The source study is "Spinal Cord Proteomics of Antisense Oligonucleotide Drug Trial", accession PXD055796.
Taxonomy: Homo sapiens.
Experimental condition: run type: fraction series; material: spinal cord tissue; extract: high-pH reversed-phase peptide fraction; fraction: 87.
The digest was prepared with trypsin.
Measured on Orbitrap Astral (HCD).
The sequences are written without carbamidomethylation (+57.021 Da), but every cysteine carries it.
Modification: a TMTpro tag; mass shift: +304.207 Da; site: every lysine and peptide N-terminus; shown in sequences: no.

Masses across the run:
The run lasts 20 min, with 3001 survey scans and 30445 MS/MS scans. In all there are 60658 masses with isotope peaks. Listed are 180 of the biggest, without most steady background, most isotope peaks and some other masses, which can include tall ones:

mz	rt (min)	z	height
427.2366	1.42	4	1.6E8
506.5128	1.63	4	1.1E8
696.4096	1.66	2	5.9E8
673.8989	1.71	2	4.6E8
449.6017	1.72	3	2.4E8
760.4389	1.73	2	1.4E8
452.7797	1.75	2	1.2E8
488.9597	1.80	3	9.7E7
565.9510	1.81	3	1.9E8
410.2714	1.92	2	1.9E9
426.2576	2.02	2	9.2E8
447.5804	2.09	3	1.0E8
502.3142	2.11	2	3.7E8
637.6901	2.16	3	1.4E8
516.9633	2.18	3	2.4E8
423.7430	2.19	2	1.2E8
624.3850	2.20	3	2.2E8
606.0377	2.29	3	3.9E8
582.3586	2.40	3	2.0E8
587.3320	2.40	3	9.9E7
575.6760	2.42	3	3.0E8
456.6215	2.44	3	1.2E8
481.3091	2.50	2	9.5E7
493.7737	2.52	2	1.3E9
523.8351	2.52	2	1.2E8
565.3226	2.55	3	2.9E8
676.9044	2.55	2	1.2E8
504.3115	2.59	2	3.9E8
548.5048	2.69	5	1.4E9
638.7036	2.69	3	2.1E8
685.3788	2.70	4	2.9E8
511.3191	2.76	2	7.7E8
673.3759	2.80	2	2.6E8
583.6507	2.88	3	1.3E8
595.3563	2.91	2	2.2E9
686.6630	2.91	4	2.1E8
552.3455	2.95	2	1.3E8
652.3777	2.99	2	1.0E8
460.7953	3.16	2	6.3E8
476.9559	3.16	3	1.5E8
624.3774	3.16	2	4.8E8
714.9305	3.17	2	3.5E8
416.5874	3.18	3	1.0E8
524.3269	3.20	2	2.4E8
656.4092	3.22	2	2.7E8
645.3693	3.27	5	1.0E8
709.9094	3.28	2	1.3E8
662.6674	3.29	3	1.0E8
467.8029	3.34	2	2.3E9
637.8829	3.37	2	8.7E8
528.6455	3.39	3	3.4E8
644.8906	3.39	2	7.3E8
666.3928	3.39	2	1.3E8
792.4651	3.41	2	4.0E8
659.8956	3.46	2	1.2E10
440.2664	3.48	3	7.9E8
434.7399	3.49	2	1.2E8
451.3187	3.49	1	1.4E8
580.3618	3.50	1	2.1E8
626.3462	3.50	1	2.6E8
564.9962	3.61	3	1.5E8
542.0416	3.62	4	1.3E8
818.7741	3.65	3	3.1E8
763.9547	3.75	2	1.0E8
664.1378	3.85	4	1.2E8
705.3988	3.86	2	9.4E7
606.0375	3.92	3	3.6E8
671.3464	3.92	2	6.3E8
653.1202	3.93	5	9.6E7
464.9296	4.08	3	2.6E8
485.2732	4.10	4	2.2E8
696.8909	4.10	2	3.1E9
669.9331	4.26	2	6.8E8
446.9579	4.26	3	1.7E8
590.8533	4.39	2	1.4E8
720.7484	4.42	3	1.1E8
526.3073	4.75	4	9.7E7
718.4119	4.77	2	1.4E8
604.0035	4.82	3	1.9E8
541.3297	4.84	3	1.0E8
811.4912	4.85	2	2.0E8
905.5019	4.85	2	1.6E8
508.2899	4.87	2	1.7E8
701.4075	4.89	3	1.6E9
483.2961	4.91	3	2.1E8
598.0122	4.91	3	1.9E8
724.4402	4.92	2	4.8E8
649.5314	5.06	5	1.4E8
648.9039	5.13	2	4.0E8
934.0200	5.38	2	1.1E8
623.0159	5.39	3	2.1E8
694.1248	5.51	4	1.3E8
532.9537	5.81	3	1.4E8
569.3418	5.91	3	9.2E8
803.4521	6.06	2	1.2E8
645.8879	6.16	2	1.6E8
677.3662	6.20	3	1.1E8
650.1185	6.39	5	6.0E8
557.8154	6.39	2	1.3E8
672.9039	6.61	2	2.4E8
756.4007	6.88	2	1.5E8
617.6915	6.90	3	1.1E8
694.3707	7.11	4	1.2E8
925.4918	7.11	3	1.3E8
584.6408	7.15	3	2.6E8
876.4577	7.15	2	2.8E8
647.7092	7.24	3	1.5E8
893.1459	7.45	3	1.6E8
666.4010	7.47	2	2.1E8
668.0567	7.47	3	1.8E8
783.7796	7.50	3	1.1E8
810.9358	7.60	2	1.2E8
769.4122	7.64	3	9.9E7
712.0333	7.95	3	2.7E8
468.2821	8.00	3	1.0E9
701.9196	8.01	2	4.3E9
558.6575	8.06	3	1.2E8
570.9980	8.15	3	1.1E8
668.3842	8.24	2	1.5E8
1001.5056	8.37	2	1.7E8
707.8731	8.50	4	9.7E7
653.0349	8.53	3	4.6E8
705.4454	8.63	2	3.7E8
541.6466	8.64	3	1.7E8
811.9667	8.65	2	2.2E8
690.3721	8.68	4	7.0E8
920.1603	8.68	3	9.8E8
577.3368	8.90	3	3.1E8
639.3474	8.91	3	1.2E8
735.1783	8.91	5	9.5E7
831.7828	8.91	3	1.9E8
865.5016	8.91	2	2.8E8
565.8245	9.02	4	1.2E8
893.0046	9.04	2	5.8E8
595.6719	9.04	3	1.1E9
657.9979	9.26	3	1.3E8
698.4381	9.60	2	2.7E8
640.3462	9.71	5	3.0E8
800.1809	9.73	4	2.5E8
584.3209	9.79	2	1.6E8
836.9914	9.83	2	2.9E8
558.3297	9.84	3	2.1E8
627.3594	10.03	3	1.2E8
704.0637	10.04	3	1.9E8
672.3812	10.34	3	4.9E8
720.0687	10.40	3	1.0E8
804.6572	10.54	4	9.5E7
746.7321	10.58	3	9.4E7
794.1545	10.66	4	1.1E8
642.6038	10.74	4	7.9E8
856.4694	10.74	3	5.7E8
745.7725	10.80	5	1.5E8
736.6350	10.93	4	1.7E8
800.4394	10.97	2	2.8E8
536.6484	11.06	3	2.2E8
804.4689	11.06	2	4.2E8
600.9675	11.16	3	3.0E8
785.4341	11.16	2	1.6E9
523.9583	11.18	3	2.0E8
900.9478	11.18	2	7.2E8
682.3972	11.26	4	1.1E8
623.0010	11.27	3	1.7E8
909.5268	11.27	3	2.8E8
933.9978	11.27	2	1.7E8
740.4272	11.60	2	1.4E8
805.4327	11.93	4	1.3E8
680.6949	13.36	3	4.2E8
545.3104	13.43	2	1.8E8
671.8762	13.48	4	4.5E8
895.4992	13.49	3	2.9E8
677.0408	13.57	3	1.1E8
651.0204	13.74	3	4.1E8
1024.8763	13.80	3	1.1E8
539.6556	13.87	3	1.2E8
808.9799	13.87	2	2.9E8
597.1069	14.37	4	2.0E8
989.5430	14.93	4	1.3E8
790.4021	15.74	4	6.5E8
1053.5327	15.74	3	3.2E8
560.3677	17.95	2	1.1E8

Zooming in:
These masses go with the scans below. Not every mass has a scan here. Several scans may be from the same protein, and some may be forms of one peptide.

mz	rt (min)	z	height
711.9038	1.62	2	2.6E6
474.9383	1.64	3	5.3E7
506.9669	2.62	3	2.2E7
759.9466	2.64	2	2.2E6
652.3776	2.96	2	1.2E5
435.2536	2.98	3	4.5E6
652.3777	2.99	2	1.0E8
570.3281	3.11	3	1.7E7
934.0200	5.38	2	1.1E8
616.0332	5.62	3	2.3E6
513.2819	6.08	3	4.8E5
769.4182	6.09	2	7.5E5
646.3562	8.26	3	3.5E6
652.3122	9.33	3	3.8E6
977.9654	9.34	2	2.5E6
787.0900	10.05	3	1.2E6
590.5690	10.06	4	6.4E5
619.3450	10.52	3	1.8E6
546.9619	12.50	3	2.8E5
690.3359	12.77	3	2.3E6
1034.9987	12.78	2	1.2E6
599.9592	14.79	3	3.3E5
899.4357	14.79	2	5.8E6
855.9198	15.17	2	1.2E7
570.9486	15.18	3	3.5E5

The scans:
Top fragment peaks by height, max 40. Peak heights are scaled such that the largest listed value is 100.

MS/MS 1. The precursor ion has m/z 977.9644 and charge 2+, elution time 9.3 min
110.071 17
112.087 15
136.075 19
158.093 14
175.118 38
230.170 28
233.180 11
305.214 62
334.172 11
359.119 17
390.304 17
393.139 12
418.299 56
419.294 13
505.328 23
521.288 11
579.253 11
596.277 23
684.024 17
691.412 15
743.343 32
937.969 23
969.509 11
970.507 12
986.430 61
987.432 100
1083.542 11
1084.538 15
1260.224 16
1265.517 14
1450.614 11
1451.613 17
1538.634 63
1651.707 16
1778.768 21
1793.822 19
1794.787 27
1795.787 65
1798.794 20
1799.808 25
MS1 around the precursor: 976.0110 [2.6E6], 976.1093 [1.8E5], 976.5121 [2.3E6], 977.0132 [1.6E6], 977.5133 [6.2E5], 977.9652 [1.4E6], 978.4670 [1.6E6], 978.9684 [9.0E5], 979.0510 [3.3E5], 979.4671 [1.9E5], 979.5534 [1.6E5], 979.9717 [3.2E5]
Peak labels:
m/z 175.118: y1 +R
m/z 596.277: y5
m/z 743.343: y6 +F
m/z 986.430: y8 +NE
m/z 1450.614: y11 +WYD
m/z 418.299: b1 +I
m/z 505.328: b2 +S
m/z 691.412: b3 +W
m/z 969.509: b5 +YD
m/z 1083.542: b6 +N
m/z 158.093: y1-NH3
m/z 579.253: y5-NH3
m/z 390.304: a1
m/z 359.119: internal-DNE
m/z 393.139: internal-YDN
m/z 112.087: imm(R-NH3)
m/z 136.075: imm(Y)
m/z 305.214: tag ion
m/z 970.507: b5 iso1
m/z 1451.613: y11 iso1
Best candidate: ISWYDNEFGYSNR (secure)
From: Glyceraldehyde-3-phosphate dehydrogenase (GAPDH, P04406)

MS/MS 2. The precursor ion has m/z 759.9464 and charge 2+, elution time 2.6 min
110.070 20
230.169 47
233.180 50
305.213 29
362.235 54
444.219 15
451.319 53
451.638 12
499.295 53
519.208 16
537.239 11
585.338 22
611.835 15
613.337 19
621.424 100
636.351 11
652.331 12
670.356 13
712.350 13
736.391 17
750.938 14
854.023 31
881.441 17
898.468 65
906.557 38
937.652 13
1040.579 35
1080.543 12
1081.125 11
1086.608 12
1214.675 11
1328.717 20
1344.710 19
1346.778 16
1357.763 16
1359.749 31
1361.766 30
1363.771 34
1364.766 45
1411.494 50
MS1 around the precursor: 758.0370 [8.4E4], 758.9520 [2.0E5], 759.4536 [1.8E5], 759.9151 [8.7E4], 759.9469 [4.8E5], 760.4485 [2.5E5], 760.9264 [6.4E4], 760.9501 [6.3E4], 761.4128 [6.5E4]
Peak labels:
m/z 451.319: y1 +K
m/z 621.424: y3 +GL
m/z 906.557: y6 +GLD
m/z 362.235: b1 +G
m/z 499.295: b2 +H
m/z 613.337: b3 +N
m/z 670.356: b4 +G
m/z 898.468: b6 +LD
m/z 881.441: b6-NH3
m/z 585.338: a3
m/z 750.938: prec-H2O++
m/z 110.070: imm(H)
m/z 305.213: tag ion
Best candidate: GHNGLDGLK (secure)
From: Collagen alpha-2(I) chain (COL1A2, P08123)

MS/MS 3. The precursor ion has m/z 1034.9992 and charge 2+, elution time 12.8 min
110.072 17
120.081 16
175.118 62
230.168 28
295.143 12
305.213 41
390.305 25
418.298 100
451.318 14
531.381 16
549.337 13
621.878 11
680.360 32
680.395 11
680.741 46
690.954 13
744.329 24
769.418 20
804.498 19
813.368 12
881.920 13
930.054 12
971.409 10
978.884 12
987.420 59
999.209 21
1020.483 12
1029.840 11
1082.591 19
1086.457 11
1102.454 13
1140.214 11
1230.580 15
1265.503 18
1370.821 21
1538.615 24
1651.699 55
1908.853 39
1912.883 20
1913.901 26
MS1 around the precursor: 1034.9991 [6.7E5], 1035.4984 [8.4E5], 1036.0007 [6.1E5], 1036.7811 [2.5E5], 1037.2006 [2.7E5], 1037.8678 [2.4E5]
Peak labels:
m/z 175.118: y1 +R
m/z 744.329: y6
m/z 987.420: y8 +NE
m/z 1265.503: y10 +YD
m/z 1538.615: y12 +SW
m/z 1651.699: y13 +I
m/z 418.298: b1 +L
m/z 531.381: b2 +I
m/z 804.498: b4 +SW
m/z 1082.591: b6 +YD
m/z 390.305: a1
m/z 120.081: imm(F)
m/z 305.213: tag ion
Best candidate: LISWYDNEFGYSN[+0.9840]R (probable)
From: Glyceraldehyde-3-phosphate dehydrogenase (GAPDH, P04406)

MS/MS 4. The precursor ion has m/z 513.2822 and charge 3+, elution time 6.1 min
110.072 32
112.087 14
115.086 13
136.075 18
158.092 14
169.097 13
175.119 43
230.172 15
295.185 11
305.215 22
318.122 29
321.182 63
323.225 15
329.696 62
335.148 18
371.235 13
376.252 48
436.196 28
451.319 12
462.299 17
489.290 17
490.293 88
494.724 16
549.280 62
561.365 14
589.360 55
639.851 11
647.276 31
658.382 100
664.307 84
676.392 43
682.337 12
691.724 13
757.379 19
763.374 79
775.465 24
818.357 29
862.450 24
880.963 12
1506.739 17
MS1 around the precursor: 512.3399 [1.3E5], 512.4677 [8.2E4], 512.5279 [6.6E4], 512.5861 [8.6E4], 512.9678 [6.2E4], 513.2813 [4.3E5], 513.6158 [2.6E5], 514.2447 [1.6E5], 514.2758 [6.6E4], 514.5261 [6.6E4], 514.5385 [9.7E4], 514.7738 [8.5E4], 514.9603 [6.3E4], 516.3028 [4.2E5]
Peak labels:
m/z 175.119: y1 +R
m/z 335.148: y2 +C
m/z 436.196: y3 +T
m/z 549.280: y4 +L
m/z 664.307: y5 +D
m/z 763.374: y6 +V
m/z 862.450: y7 +V
m/z 376.252: b1 +A
m/z 490.293: b2 +N
m/z 589.360: b3 +V
m/z 676.392: b4 +S
m/z 775.465: b5 +V
m/z 158.092: y1-NH3
m/z 318.122: y2-NH3
m/z 647.276: y5-NH3
m/z 658.382: b4-H2O
m/z 462.299: a2
m/z 561.365: a3
m/z 112.087: imm(R-NH3)
m/z 305.215: tag ion
Best candidate: ANVSVVDLTCR (secure)
From: Glyceraldehyde-3-phosphate dehydrogenase (GAPDH, P04406)

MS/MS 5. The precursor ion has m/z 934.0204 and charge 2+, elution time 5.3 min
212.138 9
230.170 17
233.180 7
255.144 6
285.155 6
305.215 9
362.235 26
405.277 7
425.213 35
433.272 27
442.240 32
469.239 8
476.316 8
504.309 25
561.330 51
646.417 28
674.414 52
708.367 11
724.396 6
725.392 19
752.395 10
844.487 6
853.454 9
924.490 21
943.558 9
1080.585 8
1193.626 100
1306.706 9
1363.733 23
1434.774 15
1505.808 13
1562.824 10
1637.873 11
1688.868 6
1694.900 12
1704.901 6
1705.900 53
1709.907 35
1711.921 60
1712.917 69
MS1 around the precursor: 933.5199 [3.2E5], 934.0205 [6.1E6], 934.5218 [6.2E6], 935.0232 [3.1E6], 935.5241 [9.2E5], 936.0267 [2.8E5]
Peak labels:
m/z 442.240: y4
m/z 725.392: y7 +P[+15.9949]GL
m/z 853.454: y9 +GA
m/z 924.490: y10 +A
m/z 1080.585: y12 +GV
m/z 1193.626: y13 +P[+15.9949]
m/z 1306.706: y14 +L
m/z 1363.733: y15 +G
m/z 1434.774: y16 +A
m/z 1505.808: y17 +A
m/z 362.235: b1 +G
m/z 433.272: b2 +A
m/z 504.309: b3 +A
m/z 561.330: b4 +G
m/z 674.414: b5 +L
m/z 844.487: b7 +P[+15.9949]G
m/z 943.558: b8 +V
m/z 255.144: y2-NH3
m/z 425.213: y4-NH3
m/z 708.367: y7-NH3
m/z 405.277: a2
m/z 476.316: a3
m/z 646.417: a5
m/z 285.155: internal-GVAG
m/z 469.239: internal-P[+15.9949]GVAGA
m/z 305.215: tag ion
Best candidate: GAAGLP[+15.9949]GVAGAP[+15.9949]GLP[+15.9949]GPR (favoured)
From: Collagen alpha-2(I) chain (COL1A2, P08123), if the peptide is right

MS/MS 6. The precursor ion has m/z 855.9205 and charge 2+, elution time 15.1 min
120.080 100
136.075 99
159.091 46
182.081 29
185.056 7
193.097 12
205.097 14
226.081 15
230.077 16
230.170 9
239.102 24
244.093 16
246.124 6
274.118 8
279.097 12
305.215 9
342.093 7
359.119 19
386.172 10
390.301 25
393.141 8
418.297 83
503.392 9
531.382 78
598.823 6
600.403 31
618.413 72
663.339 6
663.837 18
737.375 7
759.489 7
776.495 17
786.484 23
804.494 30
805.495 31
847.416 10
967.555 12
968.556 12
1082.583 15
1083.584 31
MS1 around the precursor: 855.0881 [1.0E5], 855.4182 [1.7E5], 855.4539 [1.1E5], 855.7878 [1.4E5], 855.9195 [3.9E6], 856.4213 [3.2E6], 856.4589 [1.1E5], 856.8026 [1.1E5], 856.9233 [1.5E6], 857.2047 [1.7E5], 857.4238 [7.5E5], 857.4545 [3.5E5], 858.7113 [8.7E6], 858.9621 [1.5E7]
Compared with scan 3, this peptide measures about 358.16 Da lighter. Shared peaks include that scan's b1, b2, b4 and b6. Moved by the same mass: scan 3's y6 to 386.172 (y3 here).
Peak labels:
m/z 182.081: y1 +Y
m/z 239.102: y2 +G
m/z 386.172: y3 +F
m/z 418.297: b1 +L
m/z 531.382: b2 +I
m/z 618.413: b3 +S
m/z 804.494: b4 +W
m/z 967.555: b5 +Y
m/z 1082.583: b6 +D
m/z 600.403: b3-H2O
m/z 786.484: b4-H2O
m/z 390.301: a1
m/z 503.392: a2
m/z 776.495: a4
m/z 205.097: internal-FG
m/z 226.081: internal-NE-H2O
m/z 230.077: internal-DN
m/z 244.093: internal-NE
m/z 246.124: internal-SW-CO
m/z 274.118: internal-SW
m/z 279.097: internal-YD
m/z 359.119: internal-DNE
m/z 393.141: internal-YDN
m/z 120.080: imm(F)
m/z 136.075: imm(Y)
m/z 159.091: imm(W)
m/z 305.215: tag ion
m/z 968.556: b5 iso1
Best candidate: LISWYDNEFGY (secure)
From: Glyceraldehyde-3-phosphate dehydrogenase (GAPDH, P04406)

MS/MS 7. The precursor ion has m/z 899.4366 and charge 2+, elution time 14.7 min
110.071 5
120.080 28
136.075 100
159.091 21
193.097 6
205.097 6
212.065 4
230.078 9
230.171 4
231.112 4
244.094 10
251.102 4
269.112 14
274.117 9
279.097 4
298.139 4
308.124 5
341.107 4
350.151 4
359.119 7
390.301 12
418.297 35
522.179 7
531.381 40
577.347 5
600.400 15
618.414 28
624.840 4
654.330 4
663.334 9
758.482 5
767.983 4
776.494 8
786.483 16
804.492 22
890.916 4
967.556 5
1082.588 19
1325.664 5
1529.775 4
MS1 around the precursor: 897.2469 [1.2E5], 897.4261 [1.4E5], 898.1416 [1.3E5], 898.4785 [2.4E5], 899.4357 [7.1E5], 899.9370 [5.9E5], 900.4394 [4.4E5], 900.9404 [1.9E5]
Compared with scan 6, this peptide measures about 87.03 Da heavier. The peaks in common include scan 6's b1, b2, b3, b4, b5 and b6. Moved by the same mass: scan 6's y1 to 269.112 (y2 here).
Peak labels:
m/z 269.112: y2 +YS
m/z 418.297: b1 +L
m/z 531.381: b2 +I
m/z 618.414: b3 +S
m/z 804.492: b4 +W
m/z 967.556: b5 +Y
m/z 1082.588: b6 +D
m/z 1325.664: b8 +NE
m/z 251.102: y2-H2O
m/z 308.124: y3-H2O
m/z 600.400: b3-H2O
m/z 786.483: b4-H2O
m/z 390.301: a1
m/z 776.494: a4
m/z 890.916: prec-NH3++
m/z 205.097: internal-FG
m/z 230.078: internal-DN
m/z 244.094: internal-NE
m/z 274.117: internal-SW
m/z 279.097: internal-YD
m/z 341.107: internal-DNE-H2O
m/z 350.151: internal-WY
m/z 359.119: internal-DNE
m/z 522.179: internal-YDNE
m/z 120.080: imm(F)
m/z 136.075: imm(Y)
m/z 159.091: imm(W)
Best candidate: LISWYDNEFGYS (secure)
From: Glyceraldehyde-3-phosphate dehydrogenase (GAPDH, P04406)

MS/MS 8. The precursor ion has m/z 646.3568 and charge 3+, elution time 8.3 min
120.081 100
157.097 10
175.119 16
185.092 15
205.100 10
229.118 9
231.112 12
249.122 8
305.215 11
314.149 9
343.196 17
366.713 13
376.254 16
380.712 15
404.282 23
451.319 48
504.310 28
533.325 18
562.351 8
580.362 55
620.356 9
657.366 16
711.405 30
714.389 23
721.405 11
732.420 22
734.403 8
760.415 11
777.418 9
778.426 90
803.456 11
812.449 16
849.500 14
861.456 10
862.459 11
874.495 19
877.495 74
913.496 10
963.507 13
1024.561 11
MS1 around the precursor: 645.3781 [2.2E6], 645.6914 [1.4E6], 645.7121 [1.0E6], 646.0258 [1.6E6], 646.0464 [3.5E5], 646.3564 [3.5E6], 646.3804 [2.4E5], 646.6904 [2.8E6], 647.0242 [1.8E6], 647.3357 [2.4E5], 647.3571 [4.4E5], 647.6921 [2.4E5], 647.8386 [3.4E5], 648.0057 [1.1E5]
Peak labels:
m/z 451.319: y1 +K
m/z 580.362: y2 +E
m/z 711.405: y3 +M
m/z 812.449: y4 +T
m/z 913.496: y5 +T
m/z 404.282: b1 +V
m/z 533.325: b2 +E
m/z 620.356: b3 +S
m/z 721.405: b4 +T
m/z 778.426: b5 +G
m/z 877.495: b6 +V
m/z 1024.561: b7 +F
m/z 562.351: y2-H2O
m/z 760.415: b5-H2O
m/z 849.500: a6
m/z 157.097: internal-GV
m/z 231.112: internal-FT-H2O
m/z 249.122: internal-FT
m/z 120.081: imm(F)
m/z 305.215: tag ion
Best candidate: VESTGVFTTMEK (secure)
From: Glyceraldehyde-3-phosphate dehydrogenase (GAPDH, P04406)

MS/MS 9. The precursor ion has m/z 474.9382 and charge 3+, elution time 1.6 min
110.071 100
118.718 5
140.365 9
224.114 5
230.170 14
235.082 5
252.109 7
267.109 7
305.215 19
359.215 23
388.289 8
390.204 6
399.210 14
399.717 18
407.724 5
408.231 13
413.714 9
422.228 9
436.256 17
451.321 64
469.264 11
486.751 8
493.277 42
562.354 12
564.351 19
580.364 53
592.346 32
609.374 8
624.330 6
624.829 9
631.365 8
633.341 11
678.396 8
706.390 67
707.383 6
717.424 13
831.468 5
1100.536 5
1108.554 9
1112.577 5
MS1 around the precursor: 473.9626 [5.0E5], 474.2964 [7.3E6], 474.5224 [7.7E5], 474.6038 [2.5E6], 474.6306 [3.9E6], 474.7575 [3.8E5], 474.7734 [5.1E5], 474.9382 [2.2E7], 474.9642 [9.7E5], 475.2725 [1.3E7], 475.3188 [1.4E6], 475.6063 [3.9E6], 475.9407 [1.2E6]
Peak labels:
m/z 451.321: y1 +K
m/z 580.364: y2 +E
m/z 717.424: y3 +H
m/z 359.215: y3++
m/z 831.468: y4 +N
m/z 436.256: b1 +M
m/z 493.277: b2 +G
m/z 592.346: b3 +V
m/z 706.390: b4 +N
m/z 422.228: b5++ +H
m/z 486.751: b6++ +E
m/z 562.354: y2-H2O
m/z 407.724: y4-NH3++
m/z 413.714: b5-NH3++
m/z 564.351: a3
m/z 678.396: a4
m/z 469.264: prec-NH3+++
m/z 224.114: internal-NH-CO
m/z 252.109: internal-NH
m/z 267.109: internal-HE
m/z 110.071: imm(H)
m/z 305.215: tag ion
Best candidate: MGVNHEK (secure)
From: Glyceraldehyde-3-phosphate dehydrogenase (GAPDH, P04406)

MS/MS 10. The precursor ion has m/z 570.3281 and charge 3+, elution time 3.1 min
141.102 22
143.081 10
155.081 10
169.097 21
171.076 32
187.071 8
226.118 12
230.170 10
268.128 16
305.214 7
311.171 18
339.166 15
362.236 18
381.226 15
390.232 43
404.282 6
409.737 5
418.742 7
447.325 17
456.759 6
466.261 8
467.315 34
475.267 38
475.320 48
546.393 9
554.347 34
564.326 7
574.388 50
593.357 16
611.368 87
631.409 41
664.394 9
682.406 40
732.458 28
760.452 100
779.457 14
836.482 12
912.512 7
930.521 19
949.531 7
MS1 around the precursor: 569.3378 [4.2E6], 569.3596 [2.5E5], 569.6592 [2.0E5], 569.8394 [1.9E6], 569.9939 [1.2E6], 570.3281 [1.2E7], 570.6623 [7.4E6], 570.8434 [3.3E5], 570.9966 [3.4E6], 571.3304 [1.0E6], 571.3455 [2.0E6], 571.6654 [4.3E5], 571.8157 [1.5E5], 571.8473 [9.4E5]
Peak labels: nothing assigned
Best candidate: unidentified

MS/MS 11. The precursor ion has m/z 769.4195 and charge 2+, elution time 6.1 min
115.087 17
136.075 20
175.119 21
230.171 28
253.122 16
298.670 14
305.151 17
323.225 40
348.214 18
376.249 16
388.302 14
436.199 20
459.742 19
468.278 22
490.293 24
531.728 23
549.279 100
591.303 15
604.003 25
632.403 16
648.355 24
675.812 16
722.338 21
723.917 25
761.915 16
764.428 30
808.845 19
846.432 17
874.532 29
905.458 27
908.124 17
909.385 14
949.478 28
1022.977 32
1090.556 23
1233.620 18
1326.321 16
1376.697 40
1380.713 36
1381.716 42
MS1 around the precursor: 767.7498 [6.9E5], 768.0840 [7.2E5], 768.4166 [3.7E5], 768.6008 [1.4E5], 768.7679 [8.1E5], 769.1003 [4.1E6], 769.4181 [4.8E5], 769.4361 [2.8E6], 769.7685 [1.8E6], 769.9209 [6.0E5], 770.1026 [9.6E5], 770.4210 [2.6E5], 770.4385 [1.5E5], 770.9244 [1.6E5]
Same neutral mass as scan 4, in a different charge state and at about the same time. Recurring here: that scan's b1, b2, y1, y3 and y4.
Peak labels:
m/z 175.119: y1 +R
m/z 436.199: y3 +TC
m/z 549.279: y4 +L
m/z 949.478: y8
m/z 376.249: b1 +A
m/z 490.293: b2 +N
m/z 874.532: b6
Best candidate: ANVSVVDLTCR (secure)
From: Glyceraldehyde-3-phosphate dehydrogenase (GAPDH, P04406)

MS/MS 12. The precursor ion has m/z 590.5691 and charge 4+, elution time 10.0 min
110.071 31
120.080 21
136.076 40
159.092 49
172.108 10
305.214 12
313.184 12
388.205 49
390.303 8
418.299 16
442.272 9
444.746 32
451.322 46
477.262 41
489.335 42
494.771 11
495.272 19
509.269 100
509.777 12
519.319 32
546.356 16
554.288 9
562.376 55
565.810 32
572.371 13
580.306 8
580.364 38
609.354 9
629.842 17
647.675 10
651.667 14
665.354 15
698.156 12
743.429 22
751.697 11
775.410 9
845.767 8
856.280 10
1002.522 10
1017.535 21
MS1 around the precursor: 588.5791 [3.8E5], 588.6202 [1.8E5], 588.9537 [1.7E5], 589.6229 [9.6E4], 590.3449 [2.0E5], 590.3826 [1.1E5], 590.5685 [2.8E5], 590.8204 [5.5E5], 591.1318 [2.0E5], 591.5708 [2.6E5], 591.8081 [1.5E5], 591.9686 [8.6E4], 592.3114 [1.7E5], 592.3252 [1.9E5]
Peak labels:
m/z 451.322: y1 +K
m/z 580.364: y2 +E
m/z 743.429: y3 +Y
m/z 442.272: b1 +H
m/z 775.410: b4 +FGE
m/z 388.205: b4++
m/z 444.746: b5++ +L
m/z 1017.535: b6 +E
m/z 509.269: b6++
m/z 565.810: b7++ +I
m/z 629.842: b8++ +Q
m/z 665.354: b9++ +A
m/z 110.071: imm(H)
m/z 120.080: imm(F)
m/z 136.076: imm(Y)
m/z 159.092: imm(W)
m/z 305.214: tag ion
Best candidate: HFGELEIQATWYEK (secure)
From: Serine/threonine-protein kinase mTOR (MTOR, P42345)

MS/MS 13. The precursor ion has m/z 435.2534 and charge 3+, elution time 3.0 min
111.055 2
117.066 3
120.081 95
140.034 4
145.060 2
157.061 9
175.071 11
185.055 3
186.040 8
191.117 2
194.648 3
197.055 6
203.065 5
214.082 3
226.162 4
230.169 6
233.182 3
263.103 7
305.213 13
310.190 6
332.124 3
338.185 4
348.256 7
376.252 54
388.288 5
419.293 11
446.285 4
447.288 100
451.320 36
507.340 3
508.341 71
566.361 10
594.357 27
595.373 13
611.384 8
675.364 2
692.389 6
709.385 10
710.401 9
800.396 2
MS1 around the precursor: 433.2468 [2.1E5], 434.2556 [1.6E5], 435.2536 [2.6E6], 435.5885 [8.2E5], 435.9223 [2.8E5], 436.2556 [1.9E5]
Peak labels:
m/z 451.320: y1 +K
m/z 226.162: y1++
m/z 508.341: y2 +G
m/z 595.373: y3 +S
m/z 710.401: y4 +N[+0.9840]
m/z 376.252: b1 +A
m/z 447.288: b2 +A
m/z 594.357: b3 +F
m/z 709.385: b4 +N[+0.9840]
m/z 692.389: y4-H2O
m/z 348.256: a1
m/z 419.293: a2
m/z 566.361: a3
m/z 117.066: internal-SG-CO
m/z 145.060: internal-SG
m/z 175.071: internal-N[+0.9840]S-CO
m/z 185.055: internal-N[+0.9840]S-H2O
m/z 203.065: internal-N[+0.9840]S
m/z 263.103: internal-FN[+0.9840]
m/z 120.081: imm(F)
m/z 305.213: tag ion
Best candidate: AAFN[+0.9840]SGK (secure)
From: Glyceraldehyde-3-phosphate dehydrogenase (GAPDH, P04406)

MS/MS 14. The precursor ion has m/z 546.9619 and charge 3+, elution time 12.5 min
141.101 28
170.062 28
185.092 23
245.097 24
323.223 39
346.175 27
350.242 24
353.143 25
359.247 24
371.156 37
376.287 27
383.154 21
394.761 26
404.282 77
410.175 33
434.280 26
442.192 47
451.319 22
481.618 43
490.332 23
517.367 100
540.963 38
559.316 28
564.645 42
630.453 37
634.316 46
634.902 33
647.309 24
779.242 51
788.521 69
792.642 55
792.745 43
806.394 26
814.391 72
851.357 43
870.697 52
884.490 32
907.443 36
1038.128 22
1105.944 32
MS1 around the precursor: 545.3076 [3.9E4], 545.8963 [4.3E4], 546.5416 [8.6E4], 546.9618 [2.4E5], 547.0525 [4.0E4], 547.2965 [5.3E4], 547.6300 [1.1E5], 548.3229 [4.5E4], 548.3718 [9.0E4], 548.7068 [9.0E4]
Peak labels:
m/z 410.175: y3 +PM[+15.9949]F
m/z 851.357: y8
m/z 404.282: b1 +V
m/z 517.367: b2 +I
m/z 630.453: b3 +I
m/z 788.521: b5 +SA
m/z 346.175: y3-CH4SO
m/z 376.287: a1
m/z 540.963: prec-H2O+++
m/z 371.156: internal-PSAD
m/z 442.192: internal-PSADA
Best candidate: VIISAPSADAPM[+15.9949]F (uncertain); or VIISAPSADAP[+15.9949]MF (outside chance)
These differ only in where the modification sits.
From: Glyceraldehyde-3-phosphate dehydrogenase (GAPDH, P04406), if the peptide is right

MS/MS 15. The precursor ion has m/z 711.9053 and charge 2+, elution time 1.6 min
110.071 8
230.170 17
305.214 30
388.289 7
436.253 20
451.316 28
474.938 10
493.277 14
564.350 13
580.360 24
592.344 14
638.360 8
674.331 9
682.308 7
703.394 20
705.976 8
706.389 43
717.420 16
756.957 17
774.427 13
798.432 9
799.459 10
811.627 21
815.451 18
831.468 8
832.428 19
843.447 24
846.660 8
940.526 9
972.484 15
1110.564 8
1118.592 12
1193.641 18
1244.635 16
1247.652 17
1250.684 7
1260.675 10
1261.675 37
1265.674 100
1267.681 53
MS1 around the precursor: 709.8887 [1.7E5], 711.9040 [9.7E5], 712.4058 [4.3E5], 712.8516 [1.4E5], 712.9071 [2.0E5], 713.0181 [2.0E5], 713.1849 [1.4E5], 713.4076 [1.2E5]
Same neutral mass as scan 9, in a different charge state and at about the same time. Recurring here: that scan's b1, b2, b3, b4, y1, y2, y3 and y4.
Peak labels:
m/z 451.316: y1 +K
m/z 580.360: y2 +E
m/z 717.420: y3 +H
m/z 831.468: y4 +N
m/z 436.253: b1 +M
m/z 493.277: b2 +G
m/z 592.344: b3 +V
m/z 706.389: b4 +N
m/z 843.447: b5 +H
m/z 972.484: b6 +E
m/z 564.350: a3
m/z 815.451: a5
m/z 703.394: prec-NH3++
m/z 110.071: imm(H)
m/z 305.214: tag ion
Best candidate: MGVNHEK (secure)
From: Glyceraldehyde-3-phosphate dehydrogenase (GAPDH, P04406)

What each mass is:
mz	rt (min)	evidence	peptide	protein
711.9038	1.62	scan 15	MGVNHEK	GAPDH
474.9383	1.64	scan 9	MGVNHEK	GAPDH
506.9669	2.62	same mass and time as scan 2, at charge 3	GHNGLDGLK	COL1A2
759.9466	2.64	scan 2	GHNGLDGLK	COL1A2
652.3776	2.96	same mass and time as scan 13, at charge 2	AAFN[+0.9840]SGK	GAPDH
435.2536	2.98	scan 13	AAFN[+0.9840]SGK	GAPDH
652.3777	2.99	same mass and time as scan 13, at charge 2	AAFN[+0.9840]SGK	GAPDH
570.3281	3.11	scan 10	unknown	-
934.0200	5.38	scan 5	GAAGLP[+15.9949]GVAGAP[+15.9949]GLP[+15.9949]GPR (uncertain)	COL1A2, if the peptide is right
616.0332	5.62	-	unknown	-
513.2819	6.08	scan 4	ANVSVVDLTCR	GAPDH
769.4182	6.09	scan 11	ANVSVVDLTCR	GAPDH
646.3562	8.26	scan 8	VESTGVFTTMEK	GAPDH
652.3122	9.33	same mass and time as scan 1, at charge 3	ISWYDNEFGYSNR	GAPDH
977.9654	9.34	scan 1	ISWYDNEFGYSNR	GAPDH
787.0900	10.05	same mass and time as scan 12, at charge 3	HFGELEIQATWYEK	MTOR
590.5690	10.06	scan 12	HFGELEIQATWYEK	MTOR
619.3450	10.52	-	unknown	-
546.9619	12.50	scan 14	VIISAPSADAPM[+15.9949]F (uncertain)	GAPDH, if the peptide is right
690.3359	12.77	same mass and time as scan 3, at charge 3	LISWYDNEFGYSN[+0.9840]R	GAPDH
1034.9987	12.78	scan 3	LISWYDNEFGYSN[+0.9840]R	GAPDH
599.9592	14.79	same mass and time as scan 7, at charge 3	LISWYDNEFGYS	GAPDH
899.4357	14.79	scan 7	LISWYDNEFGYS	GAPDH
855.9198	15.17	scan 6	LISWYDNEFGY	GAPDH
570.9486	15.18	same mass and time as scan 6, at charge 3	LISWYDNEFGY	GAPDH

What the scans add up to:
- Scans 1, 3, 4, 6, 7, 8, 9, 11, 13 and 15: 8 peptides of Glyceraldehyde-3-phosphate dehydrogenase (GAPDH, P04406). These scans cover residues 21-27, 96-107, 133-139, 238-248 and 310-323 of its 335 residues. Scan 14 may belong here too.